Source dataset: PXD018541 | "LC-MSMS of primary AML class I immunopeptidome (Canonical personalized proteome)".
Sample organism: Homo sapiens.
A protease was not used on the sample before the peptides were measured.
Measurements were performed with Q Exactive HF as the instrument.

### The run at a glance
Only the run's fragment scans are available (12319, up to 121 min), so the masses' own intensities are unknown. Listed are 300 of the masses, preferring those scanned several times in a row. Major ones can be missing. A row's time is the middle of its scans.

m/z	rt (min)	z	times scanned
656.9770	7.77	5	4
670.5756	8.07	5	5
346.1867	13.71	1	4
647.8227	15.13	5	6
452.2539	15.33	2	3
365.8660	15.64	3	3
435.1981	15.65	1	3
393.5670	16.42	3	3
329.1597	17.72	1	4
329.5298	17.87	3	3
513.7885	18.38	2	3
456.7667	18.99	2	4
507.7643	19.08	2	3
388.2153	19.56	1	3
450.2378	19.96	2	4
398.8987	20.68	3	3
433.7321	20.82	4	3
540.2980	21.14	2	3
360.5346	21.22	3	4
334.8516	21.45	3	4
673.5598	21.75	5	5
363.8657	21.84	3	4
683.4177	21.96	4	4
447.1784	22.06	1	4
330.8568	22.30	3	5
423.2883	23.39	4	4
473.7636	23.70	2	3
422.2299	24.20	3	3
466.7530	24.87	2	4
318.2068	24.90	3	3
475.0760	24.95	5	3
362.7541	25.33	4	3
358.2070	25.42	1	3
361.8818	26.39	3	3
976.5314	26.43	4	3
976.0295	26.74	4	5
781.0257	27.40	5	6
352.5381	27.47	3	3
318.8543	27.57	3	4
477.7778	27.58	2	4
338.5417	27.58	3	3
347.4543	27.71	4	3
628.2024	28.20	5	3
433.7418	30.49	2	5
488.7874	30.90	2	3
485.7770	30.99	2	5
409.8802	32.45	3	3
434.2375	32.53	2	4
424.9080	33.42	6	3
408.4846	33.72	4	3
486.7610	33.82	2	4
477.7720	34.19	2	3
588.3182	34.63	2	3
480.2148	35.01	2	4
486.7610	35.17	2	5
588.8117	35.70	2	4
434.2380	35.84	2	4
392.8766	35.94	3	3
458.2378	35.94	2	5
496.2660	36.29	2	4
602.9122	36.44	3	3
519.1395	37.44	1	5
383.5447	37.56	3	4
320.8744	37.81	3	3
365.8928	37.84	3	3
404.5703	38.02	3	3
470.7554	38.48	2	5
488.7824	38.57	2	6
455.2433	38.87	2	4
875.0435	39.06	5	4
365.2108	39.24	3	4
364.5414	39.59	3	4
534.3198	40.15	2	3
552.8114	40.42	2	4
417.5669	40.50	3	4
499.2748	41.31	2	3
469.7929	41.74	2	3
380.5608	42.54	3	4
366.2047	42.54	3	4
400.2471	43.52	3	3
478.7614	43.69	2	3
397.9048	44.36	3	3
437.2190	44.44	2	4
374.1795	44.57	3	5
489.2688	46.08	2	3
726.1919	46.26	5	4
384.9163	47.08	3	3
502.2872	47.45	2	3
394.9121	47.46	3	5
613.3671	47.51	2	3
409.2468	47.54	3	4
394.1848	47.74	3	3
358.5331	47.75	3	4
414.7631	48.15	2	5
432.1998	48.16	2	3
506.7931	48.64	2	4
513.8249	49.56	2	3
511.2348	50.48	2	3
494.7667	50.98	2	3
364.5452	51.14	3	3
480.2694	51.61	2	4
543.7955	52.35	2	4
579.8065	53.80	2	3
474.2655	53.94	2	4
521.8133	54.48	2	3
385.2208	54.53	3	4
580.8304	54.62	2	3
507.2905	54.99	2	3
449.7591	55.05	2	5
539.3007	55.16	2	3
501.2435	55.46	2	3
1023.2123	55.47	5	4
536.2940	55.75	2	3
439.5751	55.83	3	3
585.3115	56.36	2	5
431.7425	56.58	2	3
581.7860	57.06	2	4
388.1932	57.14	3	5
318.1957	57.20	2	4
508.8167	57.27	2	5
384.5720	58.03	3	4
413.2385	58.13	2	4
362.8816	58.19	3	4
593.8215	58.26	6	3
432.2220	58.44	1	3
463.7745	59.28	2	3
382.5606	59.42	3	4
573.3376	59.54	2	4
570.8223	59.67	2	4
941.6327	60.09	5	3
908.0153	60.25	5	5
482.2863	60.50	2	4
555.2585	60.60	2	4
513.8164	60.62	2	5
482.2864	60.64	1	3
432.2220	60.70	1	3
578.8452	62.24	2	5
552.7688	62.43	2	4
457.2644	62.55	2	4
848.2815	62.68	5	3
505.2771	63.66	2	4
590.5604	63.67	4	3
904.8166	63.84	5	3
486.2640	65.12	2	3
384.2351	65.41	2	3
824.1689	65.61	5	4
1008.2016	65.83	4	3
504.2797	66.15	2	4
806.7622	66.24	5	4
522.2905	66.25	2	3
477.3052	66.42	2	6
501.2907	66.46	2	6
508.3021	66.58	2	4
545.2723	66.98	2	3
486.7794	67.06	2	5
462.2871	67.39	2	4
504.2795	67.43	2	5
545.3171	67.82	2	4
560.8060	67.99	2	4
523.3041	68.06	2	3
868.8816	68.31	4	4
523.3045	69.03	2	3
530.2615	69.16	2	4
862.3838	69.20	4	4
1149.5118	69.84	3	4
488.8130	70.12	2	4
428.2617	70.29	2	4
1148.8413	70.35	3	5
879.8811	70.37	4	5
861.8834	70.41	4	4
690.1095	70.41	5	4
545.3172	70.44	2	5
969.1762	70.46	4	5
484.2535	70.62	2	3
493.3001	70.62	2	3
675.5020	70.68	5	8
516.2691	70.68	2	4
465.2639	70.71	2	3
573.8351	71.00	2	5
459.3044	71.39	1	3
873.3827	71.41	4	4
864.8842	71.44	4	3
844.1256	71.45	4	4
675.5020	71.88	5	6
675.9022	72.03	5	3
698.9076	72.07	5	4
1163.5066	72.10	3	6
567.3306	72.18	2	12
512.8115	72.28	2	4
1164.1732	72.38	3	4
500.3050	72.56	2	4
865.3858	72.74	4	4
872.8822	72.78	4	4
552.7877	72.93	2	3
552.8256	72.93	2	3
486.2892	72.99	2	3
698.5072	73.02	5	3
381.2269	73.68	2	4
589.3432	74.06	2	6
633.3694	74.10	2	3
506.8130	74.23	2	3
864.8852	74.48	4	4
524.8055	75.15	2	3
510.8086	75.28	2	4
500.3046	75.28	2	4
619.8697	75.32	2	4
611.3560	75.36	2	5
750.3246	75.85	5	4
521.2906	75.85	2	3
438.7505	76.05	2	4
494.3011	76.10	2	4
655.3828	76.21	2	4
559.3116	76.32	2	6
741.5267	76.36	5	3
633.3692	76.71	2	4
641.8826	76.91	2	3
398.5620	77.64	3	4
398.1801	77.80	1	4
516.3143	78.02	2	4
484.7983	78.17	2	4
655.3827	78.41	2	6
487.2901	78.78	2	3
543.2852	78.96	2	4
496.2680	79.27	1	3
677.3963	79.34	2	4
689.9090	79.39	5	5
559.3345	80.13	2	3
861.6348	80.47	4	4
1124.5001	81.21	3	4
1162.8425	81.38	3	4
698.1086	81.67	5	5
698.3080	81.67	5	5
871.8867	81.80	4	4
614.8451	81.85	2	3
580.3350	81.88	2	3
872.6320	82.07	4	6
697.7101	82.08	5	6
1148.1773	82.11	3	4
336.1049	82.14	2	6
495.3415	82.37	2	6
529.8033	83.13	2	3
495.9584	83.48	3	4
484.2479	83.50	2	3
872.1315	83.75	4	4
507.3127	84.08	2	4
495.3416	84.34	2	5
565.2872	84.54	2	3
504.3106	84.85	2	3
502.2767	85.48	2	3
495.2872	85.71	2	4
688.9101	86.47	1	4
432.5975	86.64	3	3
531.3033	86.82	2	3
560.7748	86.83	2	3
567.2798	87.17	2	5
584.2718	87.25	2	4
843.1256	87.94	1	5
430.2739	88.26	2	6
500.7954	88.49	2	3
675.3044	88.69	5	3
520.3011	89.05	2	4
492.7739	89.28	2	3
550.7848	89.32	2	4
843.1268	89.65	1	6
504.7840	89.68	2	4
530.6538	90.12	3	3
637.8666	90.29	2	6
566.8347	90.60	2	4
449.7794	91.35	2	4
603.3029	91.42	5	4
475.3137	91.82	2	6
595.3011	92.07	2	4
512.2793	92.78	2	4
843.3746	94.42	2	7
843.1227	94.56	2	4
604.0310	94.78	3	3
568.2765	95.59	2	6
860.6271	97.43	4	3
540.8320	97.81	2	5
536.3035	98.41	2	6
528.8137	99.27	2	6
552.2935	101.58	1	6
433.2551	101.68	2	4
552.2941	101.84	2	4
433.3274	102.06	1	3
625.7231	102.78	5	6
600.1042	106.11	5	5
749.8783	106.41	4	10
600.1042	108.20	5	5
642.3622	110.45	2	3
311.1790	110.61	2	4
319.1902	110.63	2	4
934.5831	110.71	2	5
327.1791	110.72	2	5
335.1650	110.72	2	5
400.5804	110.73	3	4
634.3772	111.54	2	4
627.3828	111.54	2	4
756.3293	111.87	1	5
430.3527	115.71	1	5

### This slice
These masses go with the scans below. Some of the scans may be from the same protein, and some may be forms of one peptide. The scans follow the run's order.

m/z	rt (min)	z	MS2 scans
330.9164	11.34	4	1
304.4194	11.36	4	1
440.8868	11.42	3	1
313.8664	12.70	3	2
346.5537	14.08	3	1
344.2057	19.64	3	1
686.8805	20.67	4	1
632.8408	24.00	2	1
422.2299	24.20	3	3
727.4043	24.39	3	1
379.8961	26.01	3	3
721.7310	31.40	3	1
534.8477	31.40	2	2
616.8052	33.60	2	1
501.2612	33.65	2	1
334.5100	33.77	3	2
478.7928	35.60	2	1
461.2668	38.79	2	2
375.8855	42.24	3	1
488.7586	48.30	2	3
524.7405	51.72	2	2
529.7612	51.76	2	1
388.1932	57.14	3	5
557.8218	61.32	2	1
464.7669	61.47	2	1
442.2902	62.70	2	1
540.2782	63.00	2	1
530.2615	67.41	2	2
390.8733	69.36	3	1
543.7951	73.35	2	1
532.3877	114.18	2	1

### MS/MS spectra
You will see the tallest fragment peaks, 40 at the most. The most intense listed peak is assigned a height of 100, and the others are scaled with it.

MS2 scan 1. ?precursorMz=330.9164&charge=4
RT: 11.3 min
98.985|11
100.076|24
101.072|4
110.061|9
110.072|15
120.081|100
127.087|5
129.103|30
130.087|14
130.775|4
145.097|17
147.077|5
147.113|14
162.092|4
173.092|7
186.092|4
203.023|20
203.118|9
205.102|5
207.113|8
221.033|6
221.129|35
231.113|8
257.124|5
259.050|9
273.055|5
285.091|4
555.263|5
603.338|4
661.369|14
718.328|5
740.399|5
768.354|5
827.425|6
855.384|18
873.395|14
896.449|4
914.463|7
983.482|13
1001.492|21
Candidates:
* ATFSSSHRYHK, probability 99%
From: Protein transport protein Sec31A (SEC31A, O94979)
Explained peaks: 110.072 H immonium | 120.081 F immonium | 129.103 y1-H2O | 130.087 y1-NH3 | 145.097 a2 | 147.113 y1 | 173.092 b2 | 603.338 y4 | 740.399 y5 | 827.425 y6 | 896.449 y7-H2O | 914.463 y7 | 983.482 y8-H2O | 1001.492 y8

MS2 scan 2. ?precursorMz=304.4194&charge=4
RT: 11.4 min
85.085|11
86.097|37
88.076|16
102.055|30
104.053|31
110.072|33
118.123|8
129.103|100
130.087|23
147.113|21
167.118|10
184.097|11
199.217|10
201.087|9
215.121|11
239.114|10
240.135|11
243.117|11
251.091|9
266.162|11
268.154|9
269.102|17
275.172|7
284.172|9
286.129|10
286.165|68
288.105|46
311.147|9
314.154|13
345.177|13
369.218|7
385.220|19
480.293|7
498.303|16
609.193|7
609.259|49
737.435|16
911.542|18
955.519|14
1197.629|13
Candidates:
* KMAEEKLTHK, probability 99%
From: Stathmin (STMN1, P16949)
Explained peaks: 86.097 L/I immonium | 102.055 E immonium | 104.053 M immonium | 110.072 H immonium | 129.103 y1-H2O | 130.087 y1-NH3 | 147.113 y1 | 243.117 b2-NH3 | 266.162 y2-H2O | 284.172 y2 | 286.129 b5-H2O++ | 314.154 b3-NH3 | 369.218 y6-H2O++ | 385.220 y3 | 480.293 y4-H2O | 498.303 y4 | 737.435 y6-H2O | 955.519 y8

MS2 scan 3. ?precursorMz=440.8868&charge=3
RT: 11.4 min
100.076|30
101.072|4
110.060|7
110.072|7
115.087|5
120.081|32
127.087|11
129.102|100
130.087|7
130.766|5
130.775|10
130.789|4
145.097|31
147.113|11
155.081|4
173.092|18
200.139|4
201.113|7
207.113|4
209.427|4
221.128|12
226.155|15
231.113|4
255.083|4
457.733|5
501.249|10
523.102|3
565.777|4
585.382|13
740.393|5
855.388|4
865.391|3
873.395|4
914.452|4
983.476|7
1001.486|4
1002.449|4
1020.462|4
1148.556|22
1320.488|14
Same neutral mass as scan 1, at another charge and at about the same time. The peaks in common include scan 1's b2, y1, y5, y7 and y8.
Candidates:
* ATFSSSHRYHK, probability 99%
From: Protein transport protein Sec31A (SEC31A, O94979)
Explained peaks: 110.072 H immonium | 120.081 F immonium | 129.102 y1-H2O | 130.087 y1-NH3 | 145.097 a2 | 147.113 y1 | 155.081 b2-H2O | 173.092 b2 | 457.733 y7++ | 501.249 y8++ | 565.777 y9-H2O++ | 740.393 y5 | 914.452 y7 | 983.476 y8-H2O | 1001.486 y8 | 1020.462 b9-NH3 | 1148.556 y9

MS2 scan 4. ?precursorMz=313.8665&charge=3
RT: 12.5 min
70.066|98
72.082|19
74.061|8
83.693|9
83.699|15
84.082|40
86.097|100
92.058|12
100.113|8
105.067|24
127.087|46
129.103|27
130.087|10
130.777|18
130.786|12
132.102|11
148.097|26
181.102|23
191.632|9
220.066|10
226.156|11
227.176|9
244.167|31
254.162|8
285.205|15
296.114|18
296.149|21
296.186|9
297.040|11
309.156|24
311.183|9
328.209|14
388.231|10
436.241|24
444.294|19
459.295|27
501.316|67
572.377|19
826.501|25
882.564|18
Candidates:
* GPRKGGRVI, probability 99%
From: Leydig cell tumor 10 kDa protein homolog (C19orf53, Q9UNZ5)
Explained peaks: 70.066 P immonium | 72.082 V immonium | 84.082 K-NH3 immonium | 86.097 L/I immonium | 127.087 a2 | 132.102 y1 | 254.162 int PR | 285.205 int RK | 311.183 b3 | 444.294 y4 | 501.316 y5 | 882.564 y8

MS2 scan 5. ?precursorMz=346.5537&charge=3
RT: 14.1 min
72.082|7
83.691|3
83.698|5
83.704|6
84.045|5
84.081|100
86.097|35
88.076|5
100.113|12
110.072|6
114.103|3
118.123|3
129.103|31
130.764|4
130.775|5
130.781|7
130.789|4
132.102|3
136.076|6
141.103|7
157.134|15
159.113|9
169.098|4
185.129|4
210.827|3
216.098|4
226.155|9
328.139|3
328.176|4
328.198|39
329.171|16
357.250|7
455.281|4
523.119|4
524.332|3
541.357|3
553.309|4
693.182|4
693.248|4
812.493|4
Candidates:
* KPAKQQPKL, probability 70%
* something else, probability 30%
From: YTH domain-containing family protein 2 (YTHDF2, Q9Y5A9), if the peptide is right
Explained peaks: 84.045 Q-NH3 immonium | 84.081 K-NH3 immonium | 86.097 L/I immonium | 132.102 y1 | 226.155 b2 | 357.250 y3 | 455.281 y8++ | 812.493 y7

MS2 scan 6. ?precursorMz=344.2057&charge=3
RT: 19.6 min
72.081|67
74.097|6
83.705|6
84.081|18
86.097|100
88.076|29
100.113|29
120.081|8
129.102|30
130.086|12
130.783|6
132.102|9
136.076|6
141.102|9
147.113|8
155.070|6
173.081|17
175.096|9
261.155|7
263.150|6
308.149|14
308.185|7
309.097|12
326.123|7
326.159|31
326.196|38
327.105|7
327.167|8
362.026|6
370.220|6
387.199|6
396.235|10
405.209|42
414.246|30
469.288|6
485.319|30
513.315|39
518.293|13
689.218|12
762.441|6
Candidates:
* RVGTVIGSNK, probability 99%
From: Poly [ADP-ribose] polymerase 1 (PARP1, P09874)
Explained peaks: 72.081 V immonium | 84.081 K-NH3 immonium | 86.097 L/I immonium | 120.081 b2-NH3++ | 129.102 y1-H2O | 130.086 y1-NH3 | 147.113 y1 | 261.155 y2 | 387.199 y4-H2O | 396.235 b4-H2O | 405.209 y4 | 414.246 b4 | 485.319 a5 | 513.315 b5 | 518.293 y5

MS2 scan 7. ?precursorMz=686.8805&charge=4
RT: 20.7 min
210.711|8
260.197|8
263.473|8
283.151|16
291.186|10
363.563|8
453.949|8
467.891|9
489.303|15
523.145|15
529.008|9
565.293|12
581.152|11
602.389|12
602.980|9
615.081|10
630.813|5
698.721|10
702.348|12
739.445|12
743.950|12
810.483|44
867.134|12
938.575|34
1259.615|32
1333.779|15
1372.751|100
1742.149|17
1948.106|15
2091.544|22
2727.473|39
Candidates:
* HRRDQKWHDKQYKKAHLGTALK, probability 90%
From: Small ribosomal subunit protein uS12 (RPS23, P62266)
Explained peaks: 260.197 y2 | 283.151 b4++ | 489.303 y5 | 565.293 b4 | 602.389 y6 | 602.980 b13+++ | 739.445 y7 | 810.483 y8 | 938.575 y9 | 1259.615 b9 | 1372.751 parent++

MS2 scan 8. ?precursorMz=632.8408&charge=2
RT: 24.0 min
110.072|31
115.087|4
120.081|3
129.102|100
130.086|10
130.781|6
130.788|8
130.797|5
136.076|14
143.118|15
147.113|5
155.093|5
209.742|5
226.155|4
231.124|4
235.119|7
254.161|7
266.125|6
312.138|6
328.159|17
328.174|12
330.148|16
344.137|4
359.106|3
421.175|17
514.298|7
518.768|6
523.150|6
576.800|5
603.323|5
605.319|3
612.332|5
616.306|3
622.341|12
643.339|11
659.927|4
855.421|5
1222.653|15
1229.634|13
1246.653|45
Candidates:
* RPRPDEERPL, probability 90%
From: RAS protein activator like-3 (RASAL3, Q86YV0)
Explained peaks: 254.161 b2 | 514.298 y4 | 518.768 b8++ | 605.319 b5-NH3 | 622.341 b5 | 643.339 y5 | 855.421 y7

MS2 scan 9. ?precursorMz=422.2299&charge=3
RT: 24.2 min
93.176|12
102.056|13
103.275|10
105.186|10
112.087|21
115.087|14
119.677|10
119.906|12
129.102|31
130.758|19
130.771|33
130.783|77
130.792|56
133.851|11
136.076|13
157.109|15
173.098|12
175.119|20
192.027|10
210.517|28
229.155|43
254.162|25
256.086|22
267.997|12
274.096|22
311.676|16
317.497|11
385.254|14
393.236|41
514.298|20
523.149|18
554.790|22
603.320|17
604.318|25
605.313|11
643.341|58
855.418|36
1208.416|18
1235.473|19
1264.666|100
Same neutral mass as scan 8, at another charge and at about the same time. The peaks in common include that scan's b2, y4, y5 and y7.
Candidates:
* RPRPDEERPL, probability 99%
From: RAS protein activator like-3 (RASAL3, Q86YV0)
Explained peaks: 102.056 E immonium | 112.087 R-NH3 immonium | 229.155 y2 | 254.162 b2 | 311.676 b5++ | 385.254 y3 | 393.236 b3-NH3 | 514.298 y4 | 554.790 y9++ | 605.313 b5-NH3 | 643.341 y5 | 855.418 y7

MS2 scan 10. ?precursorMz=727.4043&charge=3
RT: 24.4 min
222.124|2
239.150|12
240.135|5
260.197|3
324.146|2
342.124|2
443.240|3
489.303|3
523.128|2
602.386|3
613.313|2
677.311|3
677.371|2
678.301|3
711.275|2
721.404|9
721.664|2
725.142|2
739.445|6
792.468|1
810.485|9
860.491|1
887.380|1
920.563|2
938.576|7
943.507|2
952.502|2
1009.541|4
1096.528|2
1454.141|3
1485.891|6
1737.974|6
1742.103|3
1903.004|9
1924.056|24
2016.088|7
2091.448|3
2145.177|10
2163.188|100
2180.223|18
Relative to scan 7, this peptide measures about 564.30 Da lighter. Shared peaks include that scan's y2, y5, y6, y7, y8 and y9.
Candidates:
* QKWHDKQYKKAHLGTALK, probability 99%
From: Small ribosomal subunit protein uS12 (RPS23, P62266)
Explained peaks: 222.124 b3++ | 239.150 b2-H2O | 240.135 b2-NH3 | 260.197 y2 | 324.146 int WH | 443.240 b3 | 489.303 y5 | 602.386 y6 | 613.313 b9-NH3++ | 677.311 b5-H2O | 678.301 b5-NH3 | 721.404 parent-H2O+++ | 739.445 y7 | 792.468 y8-H2O | 810.485 y8 | 860.491 y15-H2O++ | 920.563 y9-H2O | 938.576 y9 | 952.502 b16-NH3++ | 1096.528 b8-H2O | 1485.891 y13 | 1737.974 y15 | 1903.004 b16-H2O | 1924.056 y16 | 2016.088 b17-H2O | 2180.223 parent

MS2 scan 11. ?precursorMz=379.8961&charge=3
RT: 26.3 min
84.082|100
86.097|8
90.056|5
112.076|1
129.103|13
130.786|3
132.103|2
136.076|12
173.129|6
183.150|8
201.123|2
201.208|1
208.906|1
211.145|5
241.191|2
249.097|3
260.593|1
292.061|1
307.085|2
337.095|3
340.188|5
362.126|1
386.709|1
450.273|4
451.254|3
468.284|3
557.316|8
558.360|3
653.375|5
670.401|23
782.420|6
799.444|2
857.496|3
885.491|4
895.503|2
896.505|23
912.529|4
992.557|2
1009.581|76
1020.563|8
Candidates:
* KPIEPRREL, probability 99%
From: Hematopoietic SH2 domain-containing protein (HSH2D, Q96JZ2)
Explained peaks: 84.082 K-NH3 immonium | 86.097 L/I immonium | 132.103 y1 | 340.188 int PIE | 450.273 b4-H2O | 451.254 b4-NH3 | 468.284 b4 | 653.375 y5-NH3 | 670.401 y5 | 782.420 y6-NH3 | 799.444 y6 | 895.503 y7-NH3 | 912.529 y7 | 992.557 y8-NH3 | 1009.581 y8

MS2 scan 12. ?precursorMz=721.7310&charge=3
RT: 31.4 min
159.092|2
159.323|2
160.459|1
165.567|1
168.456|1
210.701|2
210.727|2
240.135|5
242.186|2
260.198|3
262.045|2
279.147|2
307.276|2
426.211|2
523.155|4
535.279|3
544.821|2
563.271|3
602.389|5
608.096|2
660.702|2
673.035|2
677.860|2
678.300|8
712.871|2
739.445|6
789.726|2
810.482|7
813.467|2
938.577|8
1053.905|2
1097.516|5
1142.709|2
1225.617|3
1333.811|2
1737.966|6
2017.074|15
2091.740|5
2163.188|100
Against scan 10, the neutral mass is about 17.02 Da lighter. The peaks in common include that scan's y2, y6, y7, y8, y9 and y15. Moved by the same mass: scan 10's b3 to 426.211.
Candidates:
* (-17.03)-QKWHDKQYKKAHLGTALK, probability 99%
From: Small ribosomal subunit protein uS12 (RPS23, P62266)
Explained peaks: 159.092 W immonium | 240.135 b2 | 242.186 y2-H2O | 260.198 y2 | 426.211 b3 | 535.279 a4 | 563.271 b4 | 602.389 y6 | 678.300 b5 | 712.871 b11++ | 739.445 y7 | 810.482 y8 | 938.577 y9 | 1097.516 b8 | 1225.617 b9 | 1737.966 y15 | 2017.074 b17 | 2163.188 parent

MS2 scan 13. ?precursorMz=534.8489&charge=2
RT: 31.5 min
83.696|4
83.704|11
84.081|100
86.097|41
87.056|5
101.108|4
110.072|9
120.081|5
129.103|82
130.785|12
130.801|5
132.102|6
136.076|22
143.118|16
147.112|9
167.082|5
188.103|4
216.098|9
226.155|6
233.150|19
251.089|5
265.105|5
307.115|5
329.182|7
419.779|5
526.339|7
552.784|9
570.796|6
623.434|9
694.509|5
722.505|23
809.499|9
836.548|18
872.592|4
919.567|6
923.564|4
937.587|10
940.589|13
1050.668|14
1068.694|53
Candidates:
* KPRKLVNTI, probability 99%
From: Regulator of nonsense transcripts 1 (UPF1, Q92900)
Explained peaks: 84.081 K-NH3 immonium | 86.097 L/I immonium | 87.056 N immonium | 101.108 a1 | 132.102 y1 | 226.155 b2 | 233.150 y2 | 329.182 y3-H2O | 526.339 parent-NH3++ | 623.434 b5 | 694.509 a6 | 722.505 b6 | 836.548 b7 | 923.564 y8-NH3 | 937.587 b8 | 940.589 y8 | 1068.694 parent

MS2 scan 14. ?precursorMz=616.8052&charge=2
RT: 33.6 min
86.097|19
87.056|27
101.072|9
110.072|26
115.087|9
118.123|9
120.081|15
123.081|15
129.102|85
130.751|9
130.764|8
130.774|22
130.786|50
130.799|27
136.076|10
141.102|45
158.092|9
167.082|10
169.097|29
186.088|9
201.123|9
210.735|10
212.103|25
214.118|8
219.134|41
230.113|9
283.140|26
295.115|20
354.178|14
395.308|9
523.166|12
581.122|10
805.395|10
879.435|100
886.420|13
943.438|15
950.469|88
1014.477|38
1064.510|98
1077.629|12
Candidates:
* APNAGSRMTQTV, probability 90%
From: Peroxisomal multifunctional enzyme type 2 (HSD17B4, P51659)
Explained peaks: 87.056 N immonium | 101.072 Q immonium | 141.102 a2 | 158.092 int NA-CO | 169.097 b2 | 186.088 int NA | 201.123 y2-H2O | 212.103 int PN | 219.134 y2 | 230.113 int TQ | 283.140 b3 | 354.178 b4 | 805.395 y7-NH3 | 879.435 y8 | 886.420 b9 | 950.469 y9 | 1014.477 b10 | 1064.510 y10

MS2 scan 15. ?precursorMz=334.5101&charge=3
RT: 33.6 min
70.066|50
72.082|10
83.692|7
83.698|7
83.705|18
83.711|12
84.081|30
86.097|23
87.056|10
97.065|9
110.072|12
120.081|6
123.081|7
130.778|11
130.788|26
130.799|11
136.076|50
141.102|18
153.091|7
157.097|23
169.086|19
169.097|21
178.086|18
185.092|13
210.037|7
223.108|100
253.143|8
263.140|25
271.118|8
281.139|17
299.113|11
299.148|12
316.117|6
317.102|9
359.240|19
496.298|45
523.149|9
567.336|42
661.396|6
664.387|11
Candidates:
* SYSPAHARL, probability 99%
From: Endothelial transcription factor GATA-2 (GATA2, P23769)
Explained peaks: 70.066 P immonium | 86.097 L/I immonium | 110.072 H immonium | 136.076 Y immonium | 141.102 int PA-CO | 157.097 int SP-CO | 169.097 int PA | 185.092 int SP | 223.108 a2 | 359.240 y3 | 496.298 y4 | 567.336 y5 | 664.387 y6

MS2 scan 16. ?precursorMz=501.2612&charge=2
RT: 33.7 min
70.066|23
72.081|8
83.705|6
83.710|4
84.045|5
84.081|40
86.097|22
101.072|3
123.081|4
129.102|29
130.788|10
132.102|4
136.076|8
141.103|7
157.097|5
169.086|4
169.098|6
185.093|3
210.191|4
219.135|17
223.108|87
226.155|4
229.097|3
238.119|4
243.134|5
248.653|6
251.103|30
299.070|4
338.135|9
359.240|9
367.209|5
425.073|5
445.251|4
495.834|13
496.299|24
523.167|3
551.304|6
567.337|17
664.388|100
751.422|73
The same neutral mass as scan 15, in a different charge state and at about the same time. Recurring here: that scan's y3, y4, y5 and y6.
Candidates:
* SYSPAHARL, probability 99%
From: Endothelial transcription factor GATA-2 (GATA2, P23769)
Explained peaks: 70.066 P immonium | 86.097 L/I immonium | 132.102 y1 | 136.076 Y immonium | 141.103 int PA-CO | 157.097 int SP-CO | 169.098 int PA | 185.093 int SP | 223.108 a2 | 248.653 y4++ | 251.103 b2 | 338.135 b3 | 359.240 y3 | 367.209 y7-H2O++ | 496.299 y4 | 567.337 y5 | 664.388 y6 | 751.422 y7

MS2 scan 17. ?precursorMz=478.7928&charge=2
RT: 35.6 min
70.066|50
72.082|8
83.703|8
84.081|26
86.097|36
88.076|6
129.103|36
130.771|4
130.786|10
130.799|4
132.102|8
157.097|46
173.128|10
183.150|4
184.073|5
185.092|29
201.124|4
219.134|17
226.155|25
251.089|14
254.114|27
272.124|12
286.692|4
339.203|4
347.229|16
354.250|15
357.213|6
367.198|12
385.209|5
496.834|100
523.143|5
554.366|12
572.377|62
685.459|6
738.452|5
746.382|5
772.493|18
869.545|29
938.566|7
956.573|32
Candidates:
* SPSIPSKKL, probability 75%
* something else, probability 25%
Explained peaks: 70.066 P immonium | 84.081 K-NH3 immonium | 86.097 L/I immonium | 132.102 y1 | 157.097 a2 | 173.128 int SI-CO | 185.092 b2 | 201.124 int SI | 254.114 b3-H2O | 272.124 b3 | 286.692 y5++ | 357.213 a4 | 367.198 b4-H2O | 385.209 b4 | 554.366 y5-H2O | 572.377 y5 | 685.459 y6 | 772.493 y7 | 869.545 y8 | 956.573 parent

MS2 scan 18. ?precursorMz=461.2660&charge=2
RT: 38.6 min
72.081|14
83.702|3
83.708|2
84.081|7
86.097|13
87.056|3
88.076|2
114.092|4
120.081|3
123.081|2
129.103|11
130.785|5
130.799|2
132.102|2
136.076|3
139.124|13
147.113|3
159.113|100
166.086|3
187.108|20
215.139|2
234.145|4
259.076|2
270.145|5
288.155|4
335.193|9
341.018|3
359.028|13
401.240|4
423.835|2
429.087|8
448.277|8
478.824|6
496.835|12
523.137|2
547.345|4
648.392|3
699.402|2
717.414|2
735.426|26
Candidates:
* SVSTVLTSK, probability 99%
From: Hemoglobin subunit alpha (HBA1, P69905) (or a close relative)
Explained peaks: 72.081 V immonium | 84.081 K-NH3 immonium | 86.097 L/I immonium | 129.103 y1-H2O | 147.113 y1 | 159.113 a2 | 187.108 b2 | 215.139 int LT | 234.145 y2 | 270.145 int VST-H2O | 288.155 int VST | 335.193 y3 | 401.240 int STVL | 448.277 y4 | 547.345 y5 | 648.392 y6 | 717.414 y7-H2O | 735.426 y7

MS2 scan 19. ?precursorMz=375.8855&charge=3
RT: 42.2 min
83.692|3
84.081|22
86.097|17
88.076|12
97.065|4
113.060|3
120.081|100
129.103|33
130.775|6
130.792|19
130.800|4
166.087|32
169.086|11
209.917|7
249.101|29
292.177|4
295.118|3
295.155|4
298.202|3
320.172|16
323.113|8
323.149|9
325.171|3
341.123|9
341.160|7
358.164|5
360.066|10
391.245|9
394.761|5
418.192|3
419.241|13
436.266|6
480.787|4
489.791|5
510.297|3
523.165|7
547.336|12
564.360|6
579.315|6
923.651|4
Candidates:
* RYVKKLGDF, probability 99%
From: Squalene synthase (FDFT1, P37268)
Explained peaks: 84.081 K-NH3 immonium | 86.097 L/I immonium | 120.081 F immonium | 166.087 y1 | 292.177 a2 | 320.172 b2 | 391.245 a3 | 394.761 b6++ | 419.241 b3 | 480.787 b8++ | 547.336 b4 | 579.315 y5

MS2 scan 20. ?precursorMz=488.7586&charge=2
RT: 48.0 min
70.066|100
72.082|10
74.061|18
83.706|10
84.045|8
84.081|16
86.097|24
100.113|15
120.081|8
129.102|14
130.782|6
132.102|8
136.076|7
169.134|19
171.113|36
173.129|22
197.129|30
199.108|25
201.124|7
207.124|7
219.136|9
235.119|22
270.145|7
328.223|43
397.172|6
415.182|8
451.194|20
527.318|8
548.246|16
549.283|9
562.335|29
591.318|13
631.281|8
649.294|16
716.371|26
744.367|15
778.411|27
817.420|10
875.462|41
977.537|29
Candidates:
* TPSEPHPVL, probability 99%
From: YTH domain-containing family protein 2 (YTHDF2, Q9Y5A9)
Explained peaks: 70.066 P immonium | 72.082 V immonium | 74.061 a1 | 84.045 E-H2O immonium | 86.097 L/I immonium | 132.102 y1 | 169.134 int PV-CO | 171.113 a2 | 197.129 int PV | 199.108 b2 | 207.124 int PH-CO | 235.119 int PH | 328.223 y3 | 397.172 b4-H2O | 415.182 b4 | 451.194 int SEPH | 548.246 int PSEPH | 562.335 y5 | 631.281 b6-H2O | 649.294 b6 | 778.411 y7 | 875.462 y8

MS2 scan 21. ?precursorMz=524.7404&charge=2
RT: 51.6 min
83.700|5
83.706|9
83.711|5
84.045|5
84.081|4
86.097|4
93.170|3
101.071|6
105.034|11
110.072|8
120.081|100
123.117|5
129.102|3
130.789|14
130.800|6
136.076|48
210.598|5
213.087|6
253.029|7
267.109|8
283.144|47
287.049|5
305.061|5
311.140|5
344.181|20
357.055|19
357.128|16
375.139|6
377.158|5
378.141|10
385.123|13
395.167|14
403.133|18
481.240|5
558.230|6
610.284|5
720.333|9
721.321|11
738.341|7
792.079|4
Candidates:
* FYQEHPDL, probability 99%
From: Probable ATP-dependent RNA helicase DDX5 (DDX5, P17844)
Explained peaks: 84.045 E-H2O immonium | 86.097 L/I immonium | 101.071 Q immonium | 110.072 H immonium | 120.081 F immonium | 136.076 Y immonium | 213.087 int PD | 267.109 int EH | 283.144 a2 | 311.140 b2 | 344.181 y3 | 377.158 int QEH-H2O | 395.167 int QEH | 481.240 y4 | 558.230 int YQEH | 610.284 y5 | 720.333 y6-H2O | 721.321 y6-NH3 | 738.341 y6

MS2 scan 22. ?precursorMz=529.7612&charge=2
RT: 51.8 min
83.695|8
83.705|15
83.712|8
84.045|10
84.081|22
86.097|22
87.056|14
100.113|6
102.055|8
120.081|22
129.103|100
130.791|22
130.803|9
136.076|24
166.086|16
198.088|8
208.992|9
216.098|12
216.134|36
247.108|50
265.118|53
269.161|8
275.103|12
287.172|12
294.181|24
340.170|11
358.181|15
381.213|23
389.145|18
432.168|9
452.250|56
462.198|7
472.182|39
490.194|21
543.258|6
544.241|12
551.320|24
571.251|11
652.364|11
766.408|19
Candidates:
* EYNTVASKF, probability 99%
From: Protein mono-ADP-ribosyltransferase PARP14 (PARP14, Q460N5)
Explained peaks: 84.045 E-H2O immonium | 84.081 K-NH3 immonium | 87.056 N immonium | 102.055 a1 | 120.081 F immonium | 136.076 Y immonium | 166.086 y1 | 198.088 int NT-H2O | 216.098 int NT | 216.134 int SK | 265.118 a2 | 269.161 int ASK-H2O | 275.103 b2-H2O | 287.172 int ASK | 294.181 y2 | 381.213 y3 | 389.145 b3-H2O | 452.250 y4 | 490.194 b4-H2O | 551.320 y5 | 652.364 y6 | 766.408 y7

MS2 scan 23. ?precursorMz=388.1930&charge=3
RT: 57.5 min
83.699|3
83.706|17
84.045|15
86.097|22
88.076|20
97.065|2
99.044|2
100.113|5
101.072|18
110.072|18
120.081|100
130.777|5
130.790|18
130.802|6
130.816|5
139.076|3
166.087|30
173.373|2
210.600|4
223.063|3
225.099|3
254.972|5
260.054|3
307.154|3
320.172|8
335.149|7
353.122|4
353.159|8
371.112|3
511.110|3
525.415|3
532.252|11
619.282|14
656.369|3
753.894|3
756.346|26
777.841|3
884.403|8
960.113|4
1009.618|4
Candidates:
* RYPDSHQLF, probability 99%
From: Ras GTPase-activating protein-binding protein 2 (G3BP2, Q9UN86)
Explained peaks: 84.045 Q-NH3 immonium | 86.097 L/I immonium | 101.072 Q immonium | 110.072 H immonium | 120.081 F immonium | 166.087 y1 | 225.099 int SH | 320.172 b2 | 335.149 int SHQ-H2O | 353.159 int SHQ | 532.252 b4 | 619.282 b5 | 756.346 b6 | 884.403 b7

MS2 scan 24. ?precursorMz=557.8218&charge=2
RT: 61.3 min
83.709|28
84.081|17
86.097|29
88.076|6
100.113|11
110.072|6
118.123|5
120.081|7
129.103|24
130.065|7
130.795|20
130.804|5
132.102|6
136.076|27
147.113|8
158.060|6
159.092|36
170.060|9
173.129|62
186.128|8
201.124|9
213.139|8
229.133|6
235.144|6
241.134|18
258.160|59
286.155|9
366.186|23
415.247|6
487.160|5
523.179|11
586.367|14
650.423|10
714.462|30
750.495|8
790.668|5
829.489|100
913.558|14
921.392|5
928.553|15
Candidates:
* WVDKNRLAL, probability 99%
From: Histone acetyltransferase KAT8 (KAT8, Q9H7Z6)
Explained peaks: 84.081 K-NH3 immonium | 86.097 L/I immonium | 132.102 y1 | 159.092 W immonium | 258.160 a2 | 286.155 b2 | 415.247 y7++ | 586.367 y5 | 714.462 y6 | 829.489 y7 | 928.553 y8

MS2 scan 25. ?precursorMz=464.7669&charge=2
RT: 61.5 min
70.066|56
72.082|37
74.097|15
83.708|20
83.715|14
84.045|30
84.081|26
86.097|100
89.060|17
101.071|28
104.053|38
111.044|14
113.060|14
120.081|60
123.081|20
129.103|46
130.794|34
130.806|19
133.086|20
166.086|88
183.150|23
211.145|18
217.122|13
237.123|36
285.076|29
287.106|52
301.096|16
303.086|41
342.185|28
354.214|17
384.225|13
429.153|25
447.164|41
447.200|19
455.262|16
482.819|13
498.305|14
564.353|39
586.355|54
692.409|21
Candidates:
* KPGAPLQAF, probability 99%
From: DENN domain-containing protein 1C (DENND1C, Q8IV53)
Explained peaks: 70.066 P immonium | 84.045 Q-NH3 immonium | 84.081 K-NH3 immonium | 86.097 L/I immonium | 101.071 Q immonium | 120.081 F immonium | 166.086 y1 | 237.123 y2 | 354.214 b4 | 564.353 b6 | 692.409 b7

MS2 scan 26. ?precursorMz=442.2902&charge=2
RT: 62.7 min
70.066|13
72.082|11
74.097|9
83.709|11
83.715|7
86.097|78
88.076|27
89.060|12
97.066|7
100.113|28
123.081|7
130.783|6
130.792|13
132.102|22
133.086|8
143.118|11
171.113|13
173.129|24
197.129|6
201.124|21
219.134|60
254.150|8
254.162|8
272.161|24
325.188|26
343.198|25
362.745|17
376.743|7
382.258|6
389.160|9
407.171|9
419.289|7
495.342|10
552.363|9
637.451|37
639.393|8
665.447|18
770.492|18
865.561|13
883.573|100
Candidates:
* RPKIGLSL, probability 99%
From: RNA-binding protein 25 (RBM25, P49756)
Explained peaks: 70.066 P immonium | 86.097 L/I immonium | 132.102 y1 | 201.124 y2-H2O | 219.134 y2 | 254.162 b2 | 376.743 b7++ | 382.258 b3 | 495.342 b4 | 552.363 b5 | 637.451 a6 | 665.447 b6 | 883.573 parent

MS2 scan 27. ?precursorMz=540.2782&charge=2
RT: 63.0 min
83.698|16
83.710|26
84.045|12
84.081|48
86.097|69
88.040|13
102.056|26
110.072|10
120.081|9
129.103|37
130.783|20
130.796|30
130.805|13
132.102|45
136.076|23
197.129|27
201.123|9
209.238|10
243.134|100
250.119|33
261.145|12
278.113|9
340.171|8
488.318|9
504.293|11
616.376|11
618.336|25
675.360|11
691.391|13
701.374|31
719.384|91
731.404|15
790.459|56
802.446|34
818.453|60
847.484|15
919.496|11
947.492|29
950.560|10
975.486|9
Candidates:
* NYADQISRL, probability 99%
From: C-Jun-amino-terminal kinase-interacting protein 3 (MAPK8IP3, Q9UPT6) (or a close relative)
Explained peaks: 84.045 Q-NH3 immonium | 86.097 L/I immonium | 88.040 D immonium | 132.102 y1 | 136.076 Y immonium | 250.119 a2 | 278.113 b2 | 488.318 y4 | 616.376 y5 | 731.404 y6 | 802.446 y7 | 947.492 y8-H2O

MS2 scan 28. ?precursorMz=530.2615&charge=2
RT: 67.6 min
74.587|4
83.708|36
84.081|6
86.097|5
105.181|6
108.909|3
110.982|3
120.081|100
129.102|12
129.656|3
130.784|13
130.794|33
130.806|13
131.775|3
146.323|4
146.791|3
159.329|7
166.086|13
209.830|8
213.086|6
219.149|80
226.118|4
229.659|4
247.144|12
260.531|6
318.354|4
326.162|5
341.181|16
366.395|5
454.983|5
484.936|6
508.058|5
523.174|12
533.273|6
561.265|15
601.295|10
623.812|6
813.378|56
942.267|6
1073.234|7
Candidates: unknown

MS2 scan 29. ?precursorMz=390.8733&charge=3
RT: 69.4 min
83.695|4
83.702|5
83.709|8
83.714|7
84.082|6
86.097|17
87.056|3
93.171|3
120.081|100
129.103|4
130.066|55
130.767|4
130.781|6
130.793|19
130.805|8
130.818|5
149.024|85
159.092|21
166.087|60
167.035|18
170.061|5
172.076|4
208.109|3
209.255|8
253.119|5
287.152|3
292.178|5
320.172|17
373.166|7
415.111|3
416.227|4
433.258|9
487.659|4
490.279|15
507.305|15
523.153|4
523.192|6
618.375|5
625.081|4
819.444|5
Candidates:
* RYLGKNWSF, probability 99%
From: Protein spinster homolog 3 (SPNS3, Q6ZMD2)
Explained peaks: 84.082 K-NH3 immonium | 86.097 L/I immonium | 87.056 N immonium | 120.081 F immonium | 159.092 W immonium | 166.087 y1 | 253.119 y2 | 292.178 a2 | 320.172 b2 | 416.227 b3-NH3 | 433.258 b3 | 490.279 b4 | 618.375 b5

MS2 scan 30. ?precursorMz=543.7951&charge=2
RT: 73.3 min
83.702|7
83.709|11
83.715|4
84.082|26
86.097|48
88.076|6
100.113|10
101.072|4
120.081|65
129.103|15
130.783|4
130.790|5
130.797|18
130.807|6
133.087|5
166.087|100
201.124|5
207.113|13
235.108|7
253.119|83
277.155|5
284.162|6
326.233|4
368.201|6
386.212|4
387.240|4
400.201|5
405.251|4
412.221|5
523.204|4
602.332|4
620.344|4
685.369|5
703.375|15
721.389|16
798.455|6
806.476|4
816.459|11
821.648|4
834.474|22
Candidates:
* KYLQSTISF, probability 99%
From: DNA topoisomerase 3-beta-1 (TOP3B, O95985)
Explained peaks: 84.082 K-NH3 immonium | 86.097 L/I immonium | 101.072 Q immonium | 120.081 F immonium | 166.087 y1 | 201.124 int IS | 235.108 y2-H2O | 253.119 y2 | 277.155 int YL | 387.240 b3-H2O | 405.251 b3 | 602.332 b5-H2O | 620.344 b5 | 703.375 b6-H2O | 721.389 b6 | 806.476 a7 | 816.459 b7-H2O | 834.474 b7

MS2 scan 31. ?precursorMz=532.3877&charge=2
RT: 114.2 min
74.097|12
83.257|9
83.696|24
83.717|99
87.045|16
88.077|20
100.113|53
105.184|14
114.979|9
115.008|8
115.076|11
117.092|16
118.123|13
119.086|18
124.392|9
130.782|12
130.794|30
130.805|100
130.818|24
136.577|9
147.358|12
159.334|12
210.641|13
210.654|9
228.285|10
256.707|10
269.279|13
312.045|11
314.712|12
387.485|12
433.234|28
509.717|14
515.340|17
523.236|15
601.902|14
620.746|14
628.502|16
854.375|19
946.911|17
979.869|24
Candidates: no peptide assigned

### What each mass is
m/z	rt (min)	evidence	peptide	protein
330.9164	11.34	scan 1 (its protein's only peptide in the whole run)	ATFSSSHRYHK	SEC31A (rests on one peptide)
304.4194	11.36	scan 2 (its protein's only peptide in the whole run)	KMAEEKLTHK	STMN1 (rests on one peptide)
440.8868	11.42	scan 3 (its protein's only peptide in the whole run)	ATFSSSHRYHK	SEC31A (rests on one peptide)
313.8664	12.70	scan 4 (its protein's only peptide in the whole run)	GPRKGGRVI	C19orf53 (rests on one peptide)
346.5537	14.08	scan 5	KPAKQQPKL (uncertain)	YTHDF2, if the peptide is right
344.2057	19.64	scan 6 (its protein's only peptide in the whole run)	RVGTVIGSNK	PARP1 (rests on one peptide)
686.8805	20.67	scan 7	HRRDQKWHDKQYKKAHLGTALK	RPS23
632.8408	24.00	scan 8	RPRPDEERPL	RASAL3
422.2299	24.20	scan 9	RPRPDEERPL	RASAL3
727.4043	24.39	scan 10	QKWHDKQYKKAHLGTALK	RPS23
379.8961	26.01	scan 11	KPIEPRREL	HSH2D
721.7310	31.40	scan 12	(-17.03)-QKWHDKQYKKAHLGTALK	RPS23
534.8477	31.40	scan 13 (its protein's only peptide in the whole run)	KPRKLVNTI	UPF1 (rests on one peptide)
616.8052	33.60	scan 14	APNAGSRMTQTV	HSD17B4
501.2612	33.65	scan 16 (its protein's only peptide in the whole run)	SYSPAHARL	GATA2 (rests on one peptide)
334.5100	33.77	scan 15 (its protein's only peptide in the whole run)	SYSPAHARL	GATA2 (rests on one peptide)
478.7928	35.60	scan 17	SPSIPSKKL (uncertain)	-
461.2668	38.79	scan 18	SVSTVLTSK	HBA1 (or a close relative)
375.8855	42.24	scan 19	RYVKKLGDF	FDFT1
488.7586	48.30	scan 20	TPSEPHPVL	YTHDF2
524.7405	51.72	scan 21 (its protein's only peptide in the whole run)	FYQEHPDL	DDX5 (rests on one peptide)
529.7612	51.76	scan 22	EYNTVASKF	PARP14
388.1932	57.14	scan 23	RYPDSHQLF	G3BP2
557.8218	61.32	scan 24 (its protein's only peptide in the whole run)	WVDKNRLAL	KAT8 (rests on one peptide)
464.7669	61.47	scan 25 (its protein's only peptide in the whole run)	KPGAPLQAF	DENND1C (rests on one peptide)
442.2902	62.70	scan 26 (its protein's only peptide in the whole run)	RPKIGLSL	RBM25 (rests on one peptide)
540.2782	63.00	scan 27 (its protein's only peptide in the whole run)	NYADQISRL	MAPK8IP3 (or a close relative) (rests on one peptide)
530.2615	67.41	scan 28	unknown	-
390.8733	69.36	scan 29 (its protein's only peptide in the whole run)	RYLGKNWSF	SPNS3 (rests on one peptide)
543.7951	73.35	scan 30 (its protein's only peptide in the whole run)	KYLQSTISF	TOP3B (rests on one peptide)
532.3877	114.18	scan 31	unknown	-

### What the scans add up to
- Scans 7, 10 and 12: 2 peptides of Small ribosomal subunit protein uS12 (RPS23, P62266). These scans cover residues 16-37 of its 143 residues.